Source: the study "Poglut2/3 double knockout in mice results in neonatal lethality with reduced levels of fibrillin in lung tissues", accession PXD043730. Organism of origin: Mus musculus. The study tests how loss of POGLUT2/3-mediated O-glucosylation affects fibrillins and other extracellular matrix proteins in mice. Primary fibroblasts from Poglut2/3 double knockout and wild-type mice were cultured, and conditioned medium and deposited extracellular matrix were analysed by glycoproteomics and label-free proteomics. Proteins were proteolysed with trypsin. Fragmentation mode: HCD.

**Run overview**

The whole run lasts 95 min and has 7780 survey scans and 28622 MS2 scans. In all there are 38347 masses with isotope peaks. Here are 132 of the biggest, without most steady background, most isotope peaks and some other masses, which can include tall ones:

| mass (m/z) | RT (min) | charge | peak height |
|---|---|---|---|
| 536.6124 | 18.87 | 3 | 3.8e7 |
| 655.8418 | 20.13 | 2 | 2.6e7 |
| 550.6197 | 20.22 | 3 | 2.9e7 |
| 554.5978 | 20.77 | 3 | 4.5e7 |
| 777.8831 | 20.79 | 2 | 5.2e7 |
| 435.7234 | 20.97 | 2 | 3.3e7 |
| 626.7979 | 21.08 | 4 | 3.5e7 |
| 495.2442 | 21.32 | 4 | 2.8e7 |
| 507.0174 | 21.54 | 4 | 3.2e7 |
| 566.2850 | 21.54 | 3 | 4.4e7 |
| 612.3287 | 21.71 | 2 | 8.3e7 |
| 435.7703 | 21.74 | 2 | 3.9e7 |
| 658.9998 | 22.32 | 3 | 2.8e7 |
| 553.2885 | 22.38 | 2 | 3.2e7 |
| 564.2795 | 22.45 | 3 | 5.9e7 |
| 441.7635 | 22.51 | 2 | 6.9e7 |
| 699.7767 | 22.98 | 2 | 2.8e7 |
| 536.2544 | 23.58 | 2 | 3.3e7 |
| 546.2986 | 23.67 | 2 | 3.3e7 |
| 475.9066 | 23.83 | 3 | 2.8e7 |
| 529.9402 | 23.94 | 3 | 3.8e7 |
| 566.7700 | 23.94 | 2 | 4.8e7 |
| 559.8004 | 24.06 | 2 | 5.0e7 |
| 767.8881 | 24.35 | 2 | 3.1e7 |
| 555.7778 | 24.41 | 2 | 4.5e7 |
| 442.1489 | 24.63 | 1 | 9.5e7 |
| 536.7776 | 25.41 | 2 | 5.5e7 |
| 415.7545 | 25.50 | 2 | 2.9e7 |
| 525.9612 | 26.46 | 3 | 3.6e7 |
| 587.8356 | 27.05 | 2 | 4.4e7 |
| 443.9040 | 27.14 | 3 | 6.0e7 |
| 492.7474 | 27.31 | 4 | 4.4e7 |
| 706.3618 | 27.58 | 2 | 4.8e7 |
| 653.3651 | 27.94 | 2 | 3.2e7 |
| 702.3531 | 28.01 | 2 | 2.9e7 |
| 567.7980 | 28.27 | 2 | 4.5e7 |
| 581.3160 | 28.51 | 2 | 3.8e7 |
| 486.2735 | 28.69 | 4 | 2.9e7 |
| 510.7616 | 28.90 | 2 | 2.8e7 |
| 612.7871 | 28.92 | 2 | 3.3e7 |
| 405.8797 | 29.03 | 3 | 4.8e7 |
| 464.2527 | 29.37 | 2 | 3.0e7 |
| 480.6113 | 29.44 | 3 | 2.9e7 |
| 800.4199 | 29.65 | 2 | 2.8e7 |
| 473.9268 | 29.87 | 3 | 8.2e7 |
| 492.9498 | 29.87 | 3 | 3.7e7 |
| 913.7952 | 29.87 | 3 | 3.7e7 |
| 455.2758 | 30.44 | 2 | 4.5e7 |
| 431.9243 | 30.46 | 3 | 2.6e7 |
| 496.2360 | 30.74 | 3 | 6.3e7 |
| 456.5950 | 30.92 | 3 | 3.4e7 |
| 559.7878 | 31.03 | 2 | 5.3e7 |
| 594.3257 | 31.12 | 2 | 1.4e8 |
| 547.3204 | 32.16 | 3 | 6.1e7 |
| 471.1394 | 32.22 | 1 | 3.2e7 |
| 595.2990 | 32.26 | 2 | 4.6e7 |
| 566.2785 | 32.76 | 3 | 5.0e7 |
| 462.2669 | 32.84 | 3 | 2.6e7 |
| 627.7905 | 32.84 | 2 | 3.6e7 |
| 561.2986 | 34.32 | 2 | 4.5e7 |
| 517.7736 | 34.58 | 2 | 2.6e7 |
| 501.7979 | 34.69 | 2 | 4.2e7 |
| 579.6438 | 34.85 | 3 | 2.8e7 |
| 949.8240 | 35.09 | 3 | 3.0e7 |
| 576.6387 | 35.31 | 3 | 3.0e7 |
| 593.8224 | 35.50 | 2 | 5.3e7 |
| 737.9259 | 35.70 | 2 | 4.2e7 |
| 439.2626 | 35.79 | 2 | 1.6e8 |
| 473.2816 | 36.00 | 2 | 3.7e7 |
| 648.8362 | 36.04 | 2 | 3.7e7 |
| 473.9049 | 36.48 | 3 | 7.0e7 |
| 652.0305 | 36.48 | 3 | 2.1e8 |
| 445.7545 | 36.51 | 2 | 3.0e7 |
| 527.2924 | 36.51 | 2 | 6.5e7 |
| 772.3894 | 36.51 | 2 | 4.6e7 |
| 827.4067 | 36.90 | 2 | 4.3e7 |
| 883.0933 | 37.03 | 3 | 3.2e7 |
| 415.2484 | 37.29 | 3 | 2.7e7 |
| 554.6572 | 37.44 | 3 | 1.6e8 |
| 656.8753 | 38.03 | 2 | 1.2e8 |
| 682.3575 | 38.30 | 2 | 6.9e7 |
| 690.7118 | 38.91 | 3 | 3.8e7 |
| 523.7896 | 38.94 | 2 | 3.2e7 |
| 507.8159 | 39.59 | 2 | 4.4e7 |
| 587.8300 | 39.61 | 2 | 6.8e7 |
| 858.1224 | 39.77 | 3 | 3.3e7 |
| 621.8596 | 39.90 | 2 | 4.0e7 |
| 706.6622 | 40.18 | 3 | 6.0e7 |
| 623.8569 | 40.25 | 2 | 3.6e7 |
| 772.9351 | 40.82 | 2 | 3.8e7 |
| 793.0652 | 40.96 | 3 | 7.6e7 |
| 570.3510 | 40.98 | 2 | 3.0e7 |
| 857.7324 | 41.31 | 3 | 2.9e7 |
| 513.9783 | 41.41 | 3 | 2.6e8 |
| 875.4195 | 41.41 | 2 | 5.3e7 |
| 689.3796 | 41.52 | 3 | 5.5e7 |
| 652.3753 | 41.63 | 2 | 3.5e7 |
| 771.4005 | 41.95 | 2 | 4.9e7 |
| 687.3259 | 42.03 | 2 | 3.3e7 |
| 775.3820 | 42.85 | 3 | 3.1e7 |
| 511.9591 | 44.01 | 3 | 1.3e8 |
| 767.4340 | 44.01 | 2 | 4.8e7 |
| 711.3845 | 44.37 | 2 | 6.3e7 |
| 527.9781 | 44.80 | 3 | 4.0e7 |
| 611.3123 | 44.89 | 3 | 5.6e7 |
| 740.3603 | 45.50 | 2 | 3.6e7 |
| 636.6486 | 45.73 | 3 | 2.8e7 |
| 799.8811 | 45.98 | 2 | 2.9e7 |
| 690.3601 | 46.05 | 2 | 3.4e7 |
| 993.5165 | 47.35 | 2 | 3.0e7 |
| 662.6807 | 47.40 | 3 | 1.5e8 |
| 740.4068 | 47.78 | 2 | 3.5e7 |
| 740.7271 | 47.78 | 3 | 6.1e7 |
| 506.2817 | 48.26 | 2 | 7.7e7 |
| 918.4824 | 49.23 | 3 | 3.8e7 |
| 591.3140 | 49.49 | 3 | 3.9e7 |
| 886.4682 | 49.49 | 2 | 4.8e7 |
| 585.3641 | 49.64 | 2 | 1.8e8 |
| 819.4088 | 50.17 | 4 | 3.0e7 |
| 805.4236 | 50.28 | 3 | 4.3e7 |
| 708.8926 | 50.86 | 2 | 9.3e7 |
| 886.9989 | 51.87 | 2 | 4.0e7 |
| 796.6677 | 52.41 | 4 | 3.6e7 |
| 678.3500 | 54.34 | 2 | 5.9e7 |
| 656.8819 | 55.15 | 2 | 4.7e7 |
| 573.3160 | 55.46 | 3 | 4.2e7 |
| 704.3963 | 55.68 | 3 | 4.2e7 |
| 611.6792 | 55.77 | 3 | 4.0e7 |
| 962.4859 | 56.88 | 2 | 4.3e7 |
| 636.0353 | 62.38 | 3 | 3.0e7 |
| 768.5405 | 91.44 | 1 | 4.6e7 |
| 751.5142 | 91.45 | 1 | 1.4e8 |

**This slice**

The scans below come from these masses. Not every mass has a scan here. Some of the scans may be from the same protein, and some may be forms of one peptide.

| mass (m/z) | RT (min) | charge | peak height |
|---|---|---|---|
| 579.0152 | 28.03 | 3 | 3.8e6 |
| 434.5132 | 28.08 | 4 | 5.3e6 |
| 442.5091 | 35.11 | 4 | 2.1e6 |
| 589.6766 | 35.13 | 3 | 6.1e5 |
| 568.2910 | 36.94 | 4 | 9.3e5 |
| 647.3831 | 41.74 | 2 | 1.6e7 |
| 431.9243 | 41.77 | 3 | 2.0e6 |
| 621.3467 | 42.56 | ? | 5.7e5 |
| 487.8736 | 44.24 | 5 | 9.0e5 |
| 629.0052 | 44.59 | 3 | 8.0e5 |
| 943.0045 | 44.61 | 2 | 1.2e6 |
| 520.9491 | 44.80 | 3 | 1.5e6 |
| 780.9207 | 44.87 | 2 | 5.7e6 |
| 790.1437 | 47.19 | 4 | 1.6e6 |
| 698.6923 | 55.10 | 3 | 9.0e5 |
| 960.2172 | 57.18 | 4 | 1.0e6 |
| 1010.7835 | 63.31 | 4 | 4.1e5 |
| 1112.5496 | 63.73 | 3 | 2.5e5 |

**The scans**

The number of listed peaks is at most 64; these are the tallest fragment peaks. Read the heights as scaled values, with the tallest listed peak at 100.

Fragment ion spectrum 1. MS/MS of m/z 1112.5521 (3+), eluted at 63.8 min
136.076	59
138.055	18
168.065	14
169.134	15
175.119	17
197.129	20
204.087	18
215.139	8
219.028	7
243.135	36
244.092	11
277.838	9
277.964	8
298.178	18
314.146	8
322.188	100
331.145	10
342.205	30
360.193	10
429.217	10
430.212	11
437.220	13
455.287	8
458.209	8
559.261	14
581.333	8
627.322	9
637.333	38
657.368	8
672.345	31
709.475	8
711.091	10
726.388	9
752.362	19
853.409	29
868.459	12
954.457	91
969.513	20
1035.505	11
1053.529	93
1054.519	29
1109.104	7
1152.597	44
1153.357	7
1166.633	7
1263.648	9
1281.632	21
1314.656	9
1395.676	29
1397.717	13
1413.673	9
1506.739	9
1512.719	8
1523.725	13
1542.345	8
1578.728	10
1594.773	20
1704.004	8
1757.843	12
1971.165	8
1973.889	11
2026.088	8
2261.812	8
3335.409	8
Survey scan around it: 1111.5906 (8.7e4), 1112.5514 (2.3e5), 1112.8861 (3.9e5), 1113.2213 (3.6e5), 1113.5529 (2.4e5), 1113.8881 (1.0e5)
Assigned peaks: [(136.076, "imm. Y"), (169.134, "internal PV-CO"), (175.119, "y1+"), (197.129, "internal PV"), (215.139, "a2+"), (243.135, "b2+"), (244.092, "internal NE"), (298.178, "internal PVT"), (314.146, "internal AQN"), (322.188, "y2+"), (331.145, "internal LGC[Carbamidomethyl]"), (342.205, "b3+"), (360.193, "internal PVY"), (430.212, "internal VLGC[Carbamidomethyl]"), (437.220, "y3+"), (455.287, "b4+"), (458.209, "internal C[Carbamidomethyl]PVT"), (637.333, "y5+"), (657.368, "internal PVTPVY"), (672.345, "b6+"), (752.362, "y6+"), (853.409, "y7+"), (868.459, "b8+"), (954.457, "y8+"), (969.513, "b9+"), (1035.505, "y9-H2O+"), (1053.529, "y9+"), (1152.597, "y10+"), (1281.632, "y11+"), (1395.676, "y12+"), (1397.717, "b13-H2O+"), (1523.725, "y13+"), (1594.773, "y14+"), (1757.843, "y15+")]
Suggested sequence: LEVLGC[Carbamidomethyl]PVTPVYSYYAQNEVVTTDSLDFR (high)

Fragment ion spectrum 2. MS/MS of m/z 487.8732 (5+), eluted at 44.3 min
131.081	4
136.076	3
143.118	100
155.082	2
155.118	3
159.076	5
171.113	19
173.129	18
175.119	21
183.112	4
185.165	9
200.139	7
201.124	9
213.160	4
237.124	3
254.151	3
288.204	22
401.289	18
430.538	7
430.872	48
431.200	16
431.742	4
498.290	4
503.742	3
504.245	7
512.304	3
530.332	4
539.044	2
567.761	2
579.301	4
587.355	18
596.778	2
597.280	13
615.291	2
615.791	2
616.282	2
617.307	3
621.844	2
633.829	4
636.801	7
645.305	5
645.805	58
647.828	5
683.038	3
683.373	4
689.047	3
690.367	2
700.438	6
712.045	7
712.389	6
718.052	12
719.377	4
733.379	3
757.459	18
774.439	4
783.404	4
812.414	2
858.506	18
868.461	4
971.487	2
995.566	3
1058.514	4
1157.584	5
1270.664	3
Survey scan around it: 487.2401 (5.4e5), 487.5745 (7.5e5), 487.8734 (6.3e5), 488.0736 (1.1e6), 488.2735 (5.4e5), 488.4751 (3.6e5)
Assigned peaks: [(131.081, "internal SA-CO"), (143.118, "a2+"), (159.076, "internal SA"), (171.113, "b2+"), (173.129, "internal LS-CO"), (175.119, "y1+"), (183.112, "internal LS-H2O"), (185.165, "internal VL-CO"), (201.124, "internal LS"), (213.160, "internal VL"), (288.204, "y2+"), (401.289, "y3+"), (498.290, "y9++"), (530.332, "y4+"), (579.301, "b16+++"), (587.355, "y5+"), (689.047, "y18+++"), (700.438, "y6+"), (718.052, "y19+++"), (757.459, "y7+"), (858.506, "y8+"), (868.461, "b16++"), (995.566, "y9+")]
Suggested sequence: AVLSAEKLRDEEVHTGLGELLR (high)

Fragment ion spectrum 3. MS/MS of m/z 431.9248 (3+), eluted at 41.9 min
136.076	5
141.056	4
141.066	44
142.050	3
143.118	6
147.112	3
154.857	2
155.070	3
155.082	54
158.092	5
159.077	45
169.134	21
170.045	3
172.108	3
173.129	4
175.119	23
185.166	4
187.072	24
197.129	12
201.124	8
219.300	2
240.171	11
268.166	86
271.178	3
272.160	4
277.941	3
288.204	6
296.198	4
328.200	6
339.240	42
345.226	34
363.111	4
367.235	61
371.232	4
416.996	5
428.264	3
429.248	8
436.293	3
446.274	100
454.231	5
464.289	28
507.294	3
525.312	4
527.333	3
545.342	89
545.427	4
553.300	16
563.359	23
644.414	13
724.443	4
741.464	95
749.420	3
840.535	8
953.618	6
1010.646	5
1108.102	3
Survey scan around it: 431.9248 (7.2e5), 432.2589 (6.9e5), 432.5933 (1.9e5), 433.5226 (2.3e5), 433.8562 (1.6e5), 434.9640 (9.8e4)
Assigned peaks: [(155.082, "internal PG"), (158.092, "y1-NH3+"), (159.077, "a2+"), (169.134, "internal VP-CO"), (173.129, "internal VT-CO"), (175.119, "y1+"), (187.072, "b2+"), (197.129, "internal VP"), (201.124, "internal VT"), (268.166, "internal PGL"), (271.178, "y2-NH3+"), (272.160, "internal TGI"), (288.204, "y2+"), (296.198, "internal VPV"), (328.200, "y3-NH3+"), (345.226, "y3+"), (367.235, "internal PGLV"), (371.232, "y7++"), (428.264, "y4-H2O+"), (429.248, "y4-NH3+"), (446.274, "y4+"), (454.231, "b5+"), (464.289, "internal PGLVP"), (527.333, "y5-H2O+"), (545.342, "y5+"), (553.300, "b6+"), (563.359, "internal PGLVPV"), (644.414, "y6+"), (724.443, "y7-NH3+"), (741.464, "y7+"), (749.420, "b8+"), (840.535, "y8+"), (953.618, "y9+"), (1010.646, "y10+")]
Suggested sequence: GEPGLVPVVTGIR (high)

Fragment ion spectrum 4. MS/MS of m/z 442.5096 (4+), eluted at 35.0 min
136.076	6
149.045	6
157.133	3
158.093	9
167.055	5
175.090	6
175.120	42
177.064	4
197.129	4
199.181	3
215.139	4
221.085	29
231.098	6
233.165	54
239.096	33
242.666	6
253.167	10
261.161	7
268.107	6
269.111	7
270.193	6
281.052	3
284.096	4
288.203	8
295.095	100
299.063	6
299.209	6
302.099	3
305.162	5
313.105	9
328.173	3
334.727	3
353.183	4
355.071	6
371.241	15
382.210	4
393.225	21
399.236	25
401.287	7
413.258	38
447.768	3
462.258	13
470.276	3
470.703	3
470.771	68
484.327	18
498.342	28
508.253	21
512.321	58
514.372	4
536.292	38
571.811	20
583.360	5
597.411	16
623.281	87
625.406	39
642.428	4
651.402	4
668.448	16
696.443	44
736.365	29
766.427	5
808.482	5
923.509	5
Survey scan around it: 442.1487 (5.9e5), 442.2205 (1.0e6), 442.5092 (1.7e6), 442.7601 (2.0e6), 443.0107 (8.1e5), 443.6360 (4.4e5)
Assigned peaks: [(158.093, "y1-NH3+"), (175.120, "y1+"), (253.167, "b2-NH3+"), (270.193, "b2+"), (288.203, "y2+"), (328.173, "internal GNR"), (371.241, "a3+"), (382.210, "b3-NH3+"), (399.236, "b3+"), (401.287, "y3+"), (413.258, "y7++"), (462.258, "y8-NH3++"), (470.771, "y8++"), (484.327, "a4+"), (498.342, "y4+"), (512.321, "b4+"), (536.292, "y9++"), (571.811, "y10++"), (597.411, "a5+"), (625.406, "b5+"), (668.448, "a6+"), (696.443, "b6+"), (808.482, "y7-NH3+"), (923.509, "y8-NH3+")]
Suggested sequence: IREILAMN[Deamidated]GNRPILR (high)

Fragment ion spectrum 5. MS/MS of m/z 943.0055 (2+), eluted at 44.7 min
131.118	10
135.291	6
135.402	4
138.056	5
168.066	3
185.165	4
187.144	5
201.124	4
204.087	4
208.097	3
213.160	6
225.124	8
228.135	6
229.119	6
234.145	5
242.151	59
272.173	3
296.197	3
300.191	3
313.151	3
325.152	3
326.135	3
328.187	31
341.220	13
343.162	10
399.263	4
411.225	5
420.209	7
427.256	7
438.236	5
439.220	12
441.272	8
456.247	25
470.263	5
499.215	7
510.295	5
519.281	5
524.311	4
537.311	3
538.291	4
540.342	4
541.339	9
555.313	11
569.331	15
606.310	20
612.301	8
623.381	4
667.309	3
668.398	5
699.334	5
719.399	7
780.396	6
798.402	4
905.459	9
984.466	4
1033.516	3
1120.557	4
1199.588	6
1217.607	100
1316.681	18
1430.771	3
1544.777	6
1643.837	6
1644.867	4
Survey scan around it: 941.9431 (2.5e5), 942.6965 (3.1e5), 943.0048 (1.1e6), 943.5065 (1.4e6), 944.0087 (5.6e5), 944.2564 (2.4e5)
Assigned peaks: [(225.124, "b2-NH3+"), (242.151, "b2+"), (438.236, "b5-NH3+"), (1120.557, "y12+"), (1217.607, "y13+"), (1316.681, "y14+"), (1430.771, "y15+"), (1643.837, "y18+")]
Suggested sequence: IQGGVNVPGYPGPPGPPGPK (fairly high)

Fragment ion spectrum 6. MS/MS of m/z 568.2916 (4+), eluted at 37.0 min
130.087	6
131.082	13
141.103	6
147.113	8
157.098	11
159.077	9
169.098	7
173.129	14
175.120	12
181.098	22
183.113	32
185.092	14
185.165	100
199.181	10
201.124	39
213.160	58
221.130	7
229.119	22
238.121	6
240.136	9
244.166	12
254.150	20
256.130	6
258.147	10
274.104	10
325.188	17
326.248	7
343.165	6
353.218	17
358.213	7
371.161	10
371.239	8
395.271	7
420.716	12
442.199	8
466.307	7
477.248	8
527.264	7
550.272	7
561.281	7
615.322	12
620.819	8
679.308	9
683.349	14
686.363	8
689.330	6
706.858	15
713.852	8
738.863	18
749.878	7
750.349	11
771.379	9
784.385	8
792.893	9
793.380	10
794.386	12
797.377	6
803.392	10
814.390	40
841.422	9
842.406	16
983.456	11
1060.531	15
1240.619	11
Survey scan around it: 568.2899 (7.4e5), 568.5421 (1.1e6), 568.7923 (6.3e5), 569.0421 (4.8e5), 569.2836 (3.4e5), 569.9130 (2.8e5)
Assigned peaks: no ion series assigned
Suggested sequence: unassigned

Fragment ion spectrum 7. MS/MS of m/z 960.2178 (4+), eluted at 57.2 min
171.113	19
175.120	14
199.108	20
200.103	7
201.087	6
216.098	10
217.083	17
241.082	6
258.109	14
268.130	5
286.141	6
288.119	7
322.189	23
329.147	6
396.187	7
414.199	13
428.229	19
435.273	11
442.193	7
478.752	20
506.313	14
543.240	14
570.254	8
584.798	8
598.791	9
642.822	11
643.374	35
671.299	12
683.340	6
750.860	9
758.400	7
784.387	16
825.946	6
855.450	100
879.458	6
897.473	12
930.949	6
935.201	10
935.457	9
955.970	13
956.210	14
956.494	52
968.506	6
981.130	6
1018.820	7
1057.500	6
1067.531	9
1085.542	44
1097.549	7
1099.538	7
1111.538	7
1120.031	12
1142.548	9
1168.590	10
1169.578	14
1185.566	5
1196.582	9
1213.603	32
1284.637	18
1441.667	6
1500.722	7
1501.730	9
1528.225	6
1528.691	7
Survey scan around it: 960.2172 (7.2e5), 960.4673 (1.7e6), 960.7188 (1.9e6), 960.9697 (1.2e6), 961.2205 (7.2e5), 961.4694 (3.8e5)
Assigned peaks: [(171.113, "a2+"), (175.120, "y1+"), (199.108, "b2+"), (200.103, "internal AQ"), (201.087, "internal AE"), (216.098, "internal SQ"), (217.083, "internal SE"), (258.109, "internal QE"), (268.130, "b3-H2O+"), (286.141, "b3+"), (288.119, "internal SEA"), (322.189, "y2+"), (329.147, "internal EAQ"), (396.187, "b4-H2O+"), (414.199, "b4+"), (428.229, "y7++"), (435.273, "y3+"), (442.193, "internal PSQE"), (478.752, "y8++"), (506.313, "y4+"), (543.240, "b5+"), (570.254, "internal PSQEQ"), (598.791, "y10-NH3++"), (642.822, "y11++"), (643.374, "y5+"), (671.299, "b6+"), (683.340, "internal PSQEQL"), (750.860, "y13++"), (758.400, "y6+"), (784.387, "b7+"), (825.946, "b16++"), (855.450, "y7+"), (879.458, "b8-H2O+"), (897.473, "b8+"), (956.494, "y8+"), (968.506, "b9+"), (981.130, "y28+++"), (1018.820, "y29+++"), (1067.531, "y9-H2O+"), (1085.542, "y9+"), (1097.549, "b10+"), (1120.031, "b22++"), (1168.590, "b11+"), (1169.578, "b23++"), (1196.582, "y10-NH3+"), (1213.603, "y10+"), (1284.637, "y11+"), (1441.667, "b28++"), (1500.722, "y13+"), (1501.730, "y13+ isotope")]
Suggested sequence: TPSQEQLLAEALAAARGEDDDGVSEAQETPDHAIFR (high)

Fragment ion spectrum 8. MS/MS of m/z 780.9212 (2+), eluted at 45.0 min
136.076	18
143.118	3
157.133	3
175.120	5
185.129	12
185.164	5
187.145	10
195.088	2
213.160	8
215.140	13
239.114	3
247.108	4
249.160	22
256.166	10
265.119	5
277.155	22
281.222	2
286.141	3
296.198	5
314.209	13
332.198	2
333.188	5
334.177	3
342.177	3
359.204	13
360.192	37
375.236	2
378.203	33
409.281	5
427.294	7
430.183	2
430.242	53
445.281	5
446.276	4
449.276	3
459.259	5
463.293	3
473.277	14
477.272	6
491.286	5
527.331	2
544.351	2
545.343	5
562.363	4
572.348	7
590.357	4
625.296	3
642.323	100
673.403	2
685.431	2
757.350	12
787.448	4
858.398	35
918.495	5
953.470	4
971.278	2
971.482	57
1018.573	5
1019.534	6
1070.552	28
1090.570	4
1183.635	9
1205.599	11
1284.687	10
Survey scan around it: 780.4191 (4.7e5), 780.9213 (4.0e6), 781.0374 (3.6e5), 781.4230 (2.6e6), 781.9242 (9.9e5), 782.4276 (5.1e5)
Assigned peaks: [(136.076, "imm. Y"), (175.120, "y1+"), (185.164, "internal LV-CO"), (187.145, "internal TL-CO"), (213.160, "internal LV"), (215.140, "internal TL"), (247.108, "internal YT-H2O"), (249.160, "a2+"), (265.119, "internal YT"), (277.155, "b2+"), (296.198, "internal TLV-H2O"), (314.209, "internal TLV"), (342.177, "y3-NH3+"), (359.204, "y3+"), (360.192, "b3-H2O+"), (378.203, "b3+"), (427.294, "internal TLVL"), (430.242, "y4+"), (463.293, "a4+"), (473.277, "b4-H2O+"), (477.272, "internal YTLV"), (491.286, "b4+"), (562.363, "a5+"), (572.348, "b5-H2O+"), (590.357, "b5+"), (625.296, "y6-NH3+"), (642.323, "y6+"), (685.431, "b6-H2O+"), (757.350, "y7+"), (858.398, "y8+"), (953.470, "y9-H2O+"), (971.482, "y9+"), (1070.552, "y10+"), (1183.635, "y11+"), (1284.687, "y12+")]
Suggested sequence: LYTLVLTDPDAPSR (high)
Likely interfering peptide: LAAVDATMNQVLASR, charge 2, m/z 780.42; its peaks: b2+ 185.129, b3+ 256.166, y3+ 333.188, y4+ 446.276, y5+ 545.343, y6+ 673.403, y7+ 787.448, y9+ 1019.534, y10+ 1090.570, y11+ 1205.599

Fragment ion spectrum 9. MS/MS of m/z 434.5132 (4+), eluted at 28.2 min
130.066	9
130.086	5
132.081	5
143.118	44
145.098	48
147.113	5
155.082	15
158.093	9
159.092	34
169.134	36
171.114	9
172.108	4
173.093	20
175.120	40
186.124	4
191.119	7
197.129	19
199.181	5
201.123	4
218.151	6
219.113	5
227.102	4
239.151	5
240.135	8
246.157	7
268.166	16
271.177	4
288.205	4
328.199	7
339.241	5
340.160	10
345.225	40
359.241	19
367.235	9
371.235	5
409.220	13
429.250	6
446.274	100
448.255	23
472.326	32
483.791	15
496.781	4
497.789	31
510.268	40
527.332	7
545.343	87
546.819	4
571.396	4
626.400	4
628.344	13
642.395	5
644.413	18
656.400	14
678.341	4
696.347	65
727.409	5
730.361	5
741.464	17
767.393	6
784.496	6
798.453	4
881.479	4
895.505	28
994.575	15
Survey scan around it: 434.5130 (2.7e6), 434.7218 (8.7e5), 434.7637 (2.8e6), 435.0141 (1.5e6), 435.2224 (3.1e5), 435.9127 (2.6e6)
Relative to scan 3, the neutral mass is about 441.27 Da heavier. The peaks in common include that scan's y1+, y2+, y3+, y4+, y5+, y6+, y7+ and y7++. Shifted by that mass: scan 3's b2+ to 628.344 (b6+ here), b5+ to 895.505 (b9+ here), b6+ to 994.575 (b10+ here).
Assigned peaks: [(143.118, "internal GL-CO"), (155.082, "internal PG"), (158.093, "y1-NH3+"), (169.134, "internal VP-CO"), (171.114, "internal GL"), (175.120, "y1+"), (186.124, "b2+"), (197.129, "internal VP"), (201.123, "internal VT"), (227.102, "internal EP"), (268.166, "internal PGL"), (271.177, "y2-NH3+"), (288.205, "y2+"), (328.199, "y3-NH3+"), (345.225, "y3+"), (367.235, "internal PGLV"), (371.235, "y7++"), (429.250, "y4-NH3+"), (446.274, "y4+"), (448.255, "b9++"), (497.789, "b10++"), (527.332, "y5-H2O+"), (545.343, "y5+"), (626.400, "y6-H2O+"), (628.344, "b6+"), (644.413, "y6+"), (741.464, "y7+"), (895.505, "b9+"), (994.575, "b10+")]
Suggested sequence: KGQKGEPGLVPVVTGIR (high)

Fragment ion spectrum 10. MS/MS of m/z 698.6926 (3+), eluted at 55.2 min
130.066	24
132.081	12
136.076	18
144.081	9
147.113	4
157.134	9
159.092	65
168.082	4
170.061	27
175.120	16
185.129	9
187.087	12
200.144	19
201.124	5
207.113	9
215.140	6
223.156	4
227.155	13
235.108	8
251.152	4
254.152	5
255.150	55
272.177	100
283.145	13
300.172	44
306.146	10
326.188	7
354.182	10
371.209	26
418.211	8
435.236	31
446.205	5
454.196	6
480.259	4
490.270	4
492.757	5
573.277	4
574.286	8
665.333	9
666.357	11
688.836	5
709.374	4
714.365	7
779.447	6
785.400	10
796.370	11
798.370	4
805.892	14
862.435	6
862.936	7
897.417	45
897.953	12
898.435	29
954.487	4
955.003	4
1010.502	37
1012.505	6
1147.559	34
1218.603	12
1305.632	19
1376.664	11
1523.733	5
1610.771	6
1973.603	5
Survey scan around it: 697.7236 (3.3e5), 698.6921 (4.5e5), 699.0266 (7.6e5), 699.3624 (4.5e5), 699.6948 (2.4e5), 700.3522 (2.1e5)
Assigned peaks: [(136.076, "imm. Y"), (157.134, "internal LA-CO"), (159.092, "imm. W"), (175.120, "y1+"), (185.129, "internal LA"), (201.124, "internal IS"), (207.113, "internal SF-CO"), (215.140, "internal LT"), (223.156, "internal HL-CO"), (235.108, "internal SF"), (251.152, "internal HL"), (272.177, "a2+"), (300.172, "b2+"), (306.146, "internal SFA"), (371.209, "b3+"), (418.211, "y3-NH3+"), (435.236, "y3+"), (574.286, "y9++"), (665.333, "y5+"), (688.836, "y12++"), (796.370, "y6+"), (805.892, "y14++"), (862.435, "y15++"), (862.936, "y15++ isotope"), (897.417, "y7+"), (897.953, "y16++"), (954.487, "y17++"), (1010.502, "y8+"), (1147.559, "y9+"), (1218.603, "y10+"), (1305.632, "y11+"), (1376.664, "y12+"), (1523.733, "y13+"), (1610.771, "y14+")]
Suggested sequence: WLAISFASAHLTMTEPYR (high)

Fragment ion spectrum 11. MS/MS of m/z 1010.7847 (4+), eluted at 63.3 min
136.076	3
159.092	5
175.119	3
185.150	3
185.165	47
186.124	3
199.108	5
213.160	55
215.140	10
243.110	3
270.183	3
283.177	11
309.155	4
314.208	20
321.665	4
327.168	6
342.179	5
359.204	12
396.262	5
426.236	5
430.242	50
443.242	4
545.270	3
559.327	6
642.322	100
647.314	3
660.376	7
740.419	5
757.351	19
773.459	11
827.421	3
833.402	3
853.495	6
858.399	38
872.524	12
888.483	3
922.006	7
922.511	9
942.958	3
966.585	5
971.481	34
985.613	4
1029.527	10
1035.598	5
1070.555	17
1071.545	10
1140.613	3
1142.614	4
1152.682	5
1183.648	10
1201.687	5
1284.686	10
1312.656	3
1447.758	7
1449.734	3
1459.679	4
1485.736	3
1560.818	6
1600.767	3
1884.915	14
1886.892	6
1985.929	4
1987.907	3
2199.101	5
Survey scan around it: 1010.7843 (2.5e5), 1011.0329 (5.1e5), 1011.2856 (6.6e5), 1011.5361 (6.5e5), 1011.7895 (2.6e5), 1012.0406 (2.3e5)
Compared with scan 8, the neutral mass is about 2479.28 Da heavier. Shared peaks include scan 8's y4+, y6+, y7+, y8+, y9+, y10+, y11+ and y12+.
Assigned peaks: [(136.076, "imm. Y"), (159.092, "imm. W"), (175.119, "y1+"), (185.165, "a2+"), (199.108, "internal TP"), (213.160, "b2+"), (215.140, "internal LT"), (283.177, "internal PGK"), (309.155, "internal PTQ-H2O"), (314.208, "b3+"), (321.665, "y6++"), (327.168, "internal PTQ"), (342.179, "y3-NH3+"), (359.204, "y3+"), (396.262, "internal PGKL"), (426.236, "internal PTQV"), (430.242, "y4+"), (545.270, "y5+"), (559.327, "internal PGKLY"), (642.322, "y6+"), (660.376, "internal PGKLYT"), (757.351, "y7+"), (827.421, "b23+++"), (858.399, "y8+"), (922.006, "y17++"), (922.511, "y17++ isotope"), (971.481, "y9+"), (1070.555, "y10+"), (1140.613, "b10+"), (1183.648, "y11+"), (1284.686, "y12+"), (1447.758, "y13+"), (1560.818, "y14+")]
Suggested sequence: VLTPTQVMNRPSSISWDGLDPGKLYTLVLTDPDAPSR (fairly high)
Likely interfering peptide: KGAWPSILLSVQNVIDC[Carbamidomethyl]GNAGSC[Carbamidomethyl]EGGNDLPVWEYAHK, charge 4, m/z 1011.24; its peaks: b2+ 186.124, b4+ 443.242, y5+ 647.314, y6+ 833.402, b8+ 853.495, b9+ 966.585, b11+ 1152.682

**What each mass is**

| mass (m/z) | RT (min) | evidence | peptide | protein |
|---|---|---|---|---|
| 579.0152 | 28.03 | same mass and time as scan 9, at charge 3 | KGQKGEPGLVPVVTGIR | Col5a2 |
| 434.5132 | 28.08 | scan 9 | KGQKGEPGLVPVVTGIR | Col5a2 |
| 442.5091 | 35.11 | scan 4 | IREILAMN[Deamidated]GNRPILR | Aebp1 |
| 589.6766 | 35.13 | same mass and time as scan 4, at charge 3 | IREILAMN[Deamidated]GNRPILR | Aebp1 |
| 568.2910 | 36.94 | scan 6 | unassigned | - |
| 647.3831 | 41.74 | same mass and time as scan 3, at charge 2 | GEPGLVPVVTGIR | Col5a2 |
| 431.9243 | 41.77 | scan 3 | GEPGLVPVVTGIR | Col5a2 |
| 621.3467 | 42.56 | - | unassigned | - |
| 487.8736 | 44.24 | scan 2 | AVLSAEKLRDEEVHTGLGELLR | Serpinh1 |
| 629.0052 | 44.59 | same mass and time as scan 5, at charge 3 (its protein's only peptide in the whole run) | IQGGVNVPGYPGPPGPPGPK | Col19a1 (rests on one peptide) |
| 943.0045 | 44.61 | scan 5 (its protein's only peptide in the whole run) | IQGGVNVPGYPGPPGPPGPK | Col19a1 (rests on one peptide) |
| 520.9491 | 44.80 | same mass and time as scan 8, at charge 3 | LYTLVLTDPDAPSR | Pebp1 |
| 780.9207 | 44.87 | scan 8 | LYTLVLTDPDAPSR | Pebp1 |
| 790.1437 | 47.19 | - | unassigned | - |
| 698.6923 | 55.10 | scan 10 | WLAISFASAHLTMTEPYR | Aebp1 |
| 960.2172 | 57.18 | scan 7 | TPSQEQLLAEALAAARGEDDDGVSEAQETPDHAIFR | Aebp1 |
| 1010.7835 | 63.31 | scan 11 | VLTPTQVMNRPSSISWDGLDPGKLYTLVLTDPDAPSR | Pebp1 |
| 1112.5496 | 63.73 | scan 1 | LEVLGC[Carbamidomethyl]PVTPVYSYYAQNEVVTTDSLDFR | Aebp1 |

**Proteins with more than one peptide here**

- Scans 1, 4, 7 and 10: 4 peptides of Adipocyte enhancer-binding protein 1 (Aebp1, Q640N1). These scans cover residues 526-554, 769-822 and 981-995 of its 1128 residues.
- Scans 3 and 9: 2 peptides of Collagen alpha-2(V) chain (Col5a2, Q3U962). These scans cover residues 110-126 of its 1497 residues.
- Scans 8 and 11: 2 peptides of Phosphatidylethanolamine-binding protein 1 (Pebp1, P70296). These scans cover residues 40-76 of its 187 residues.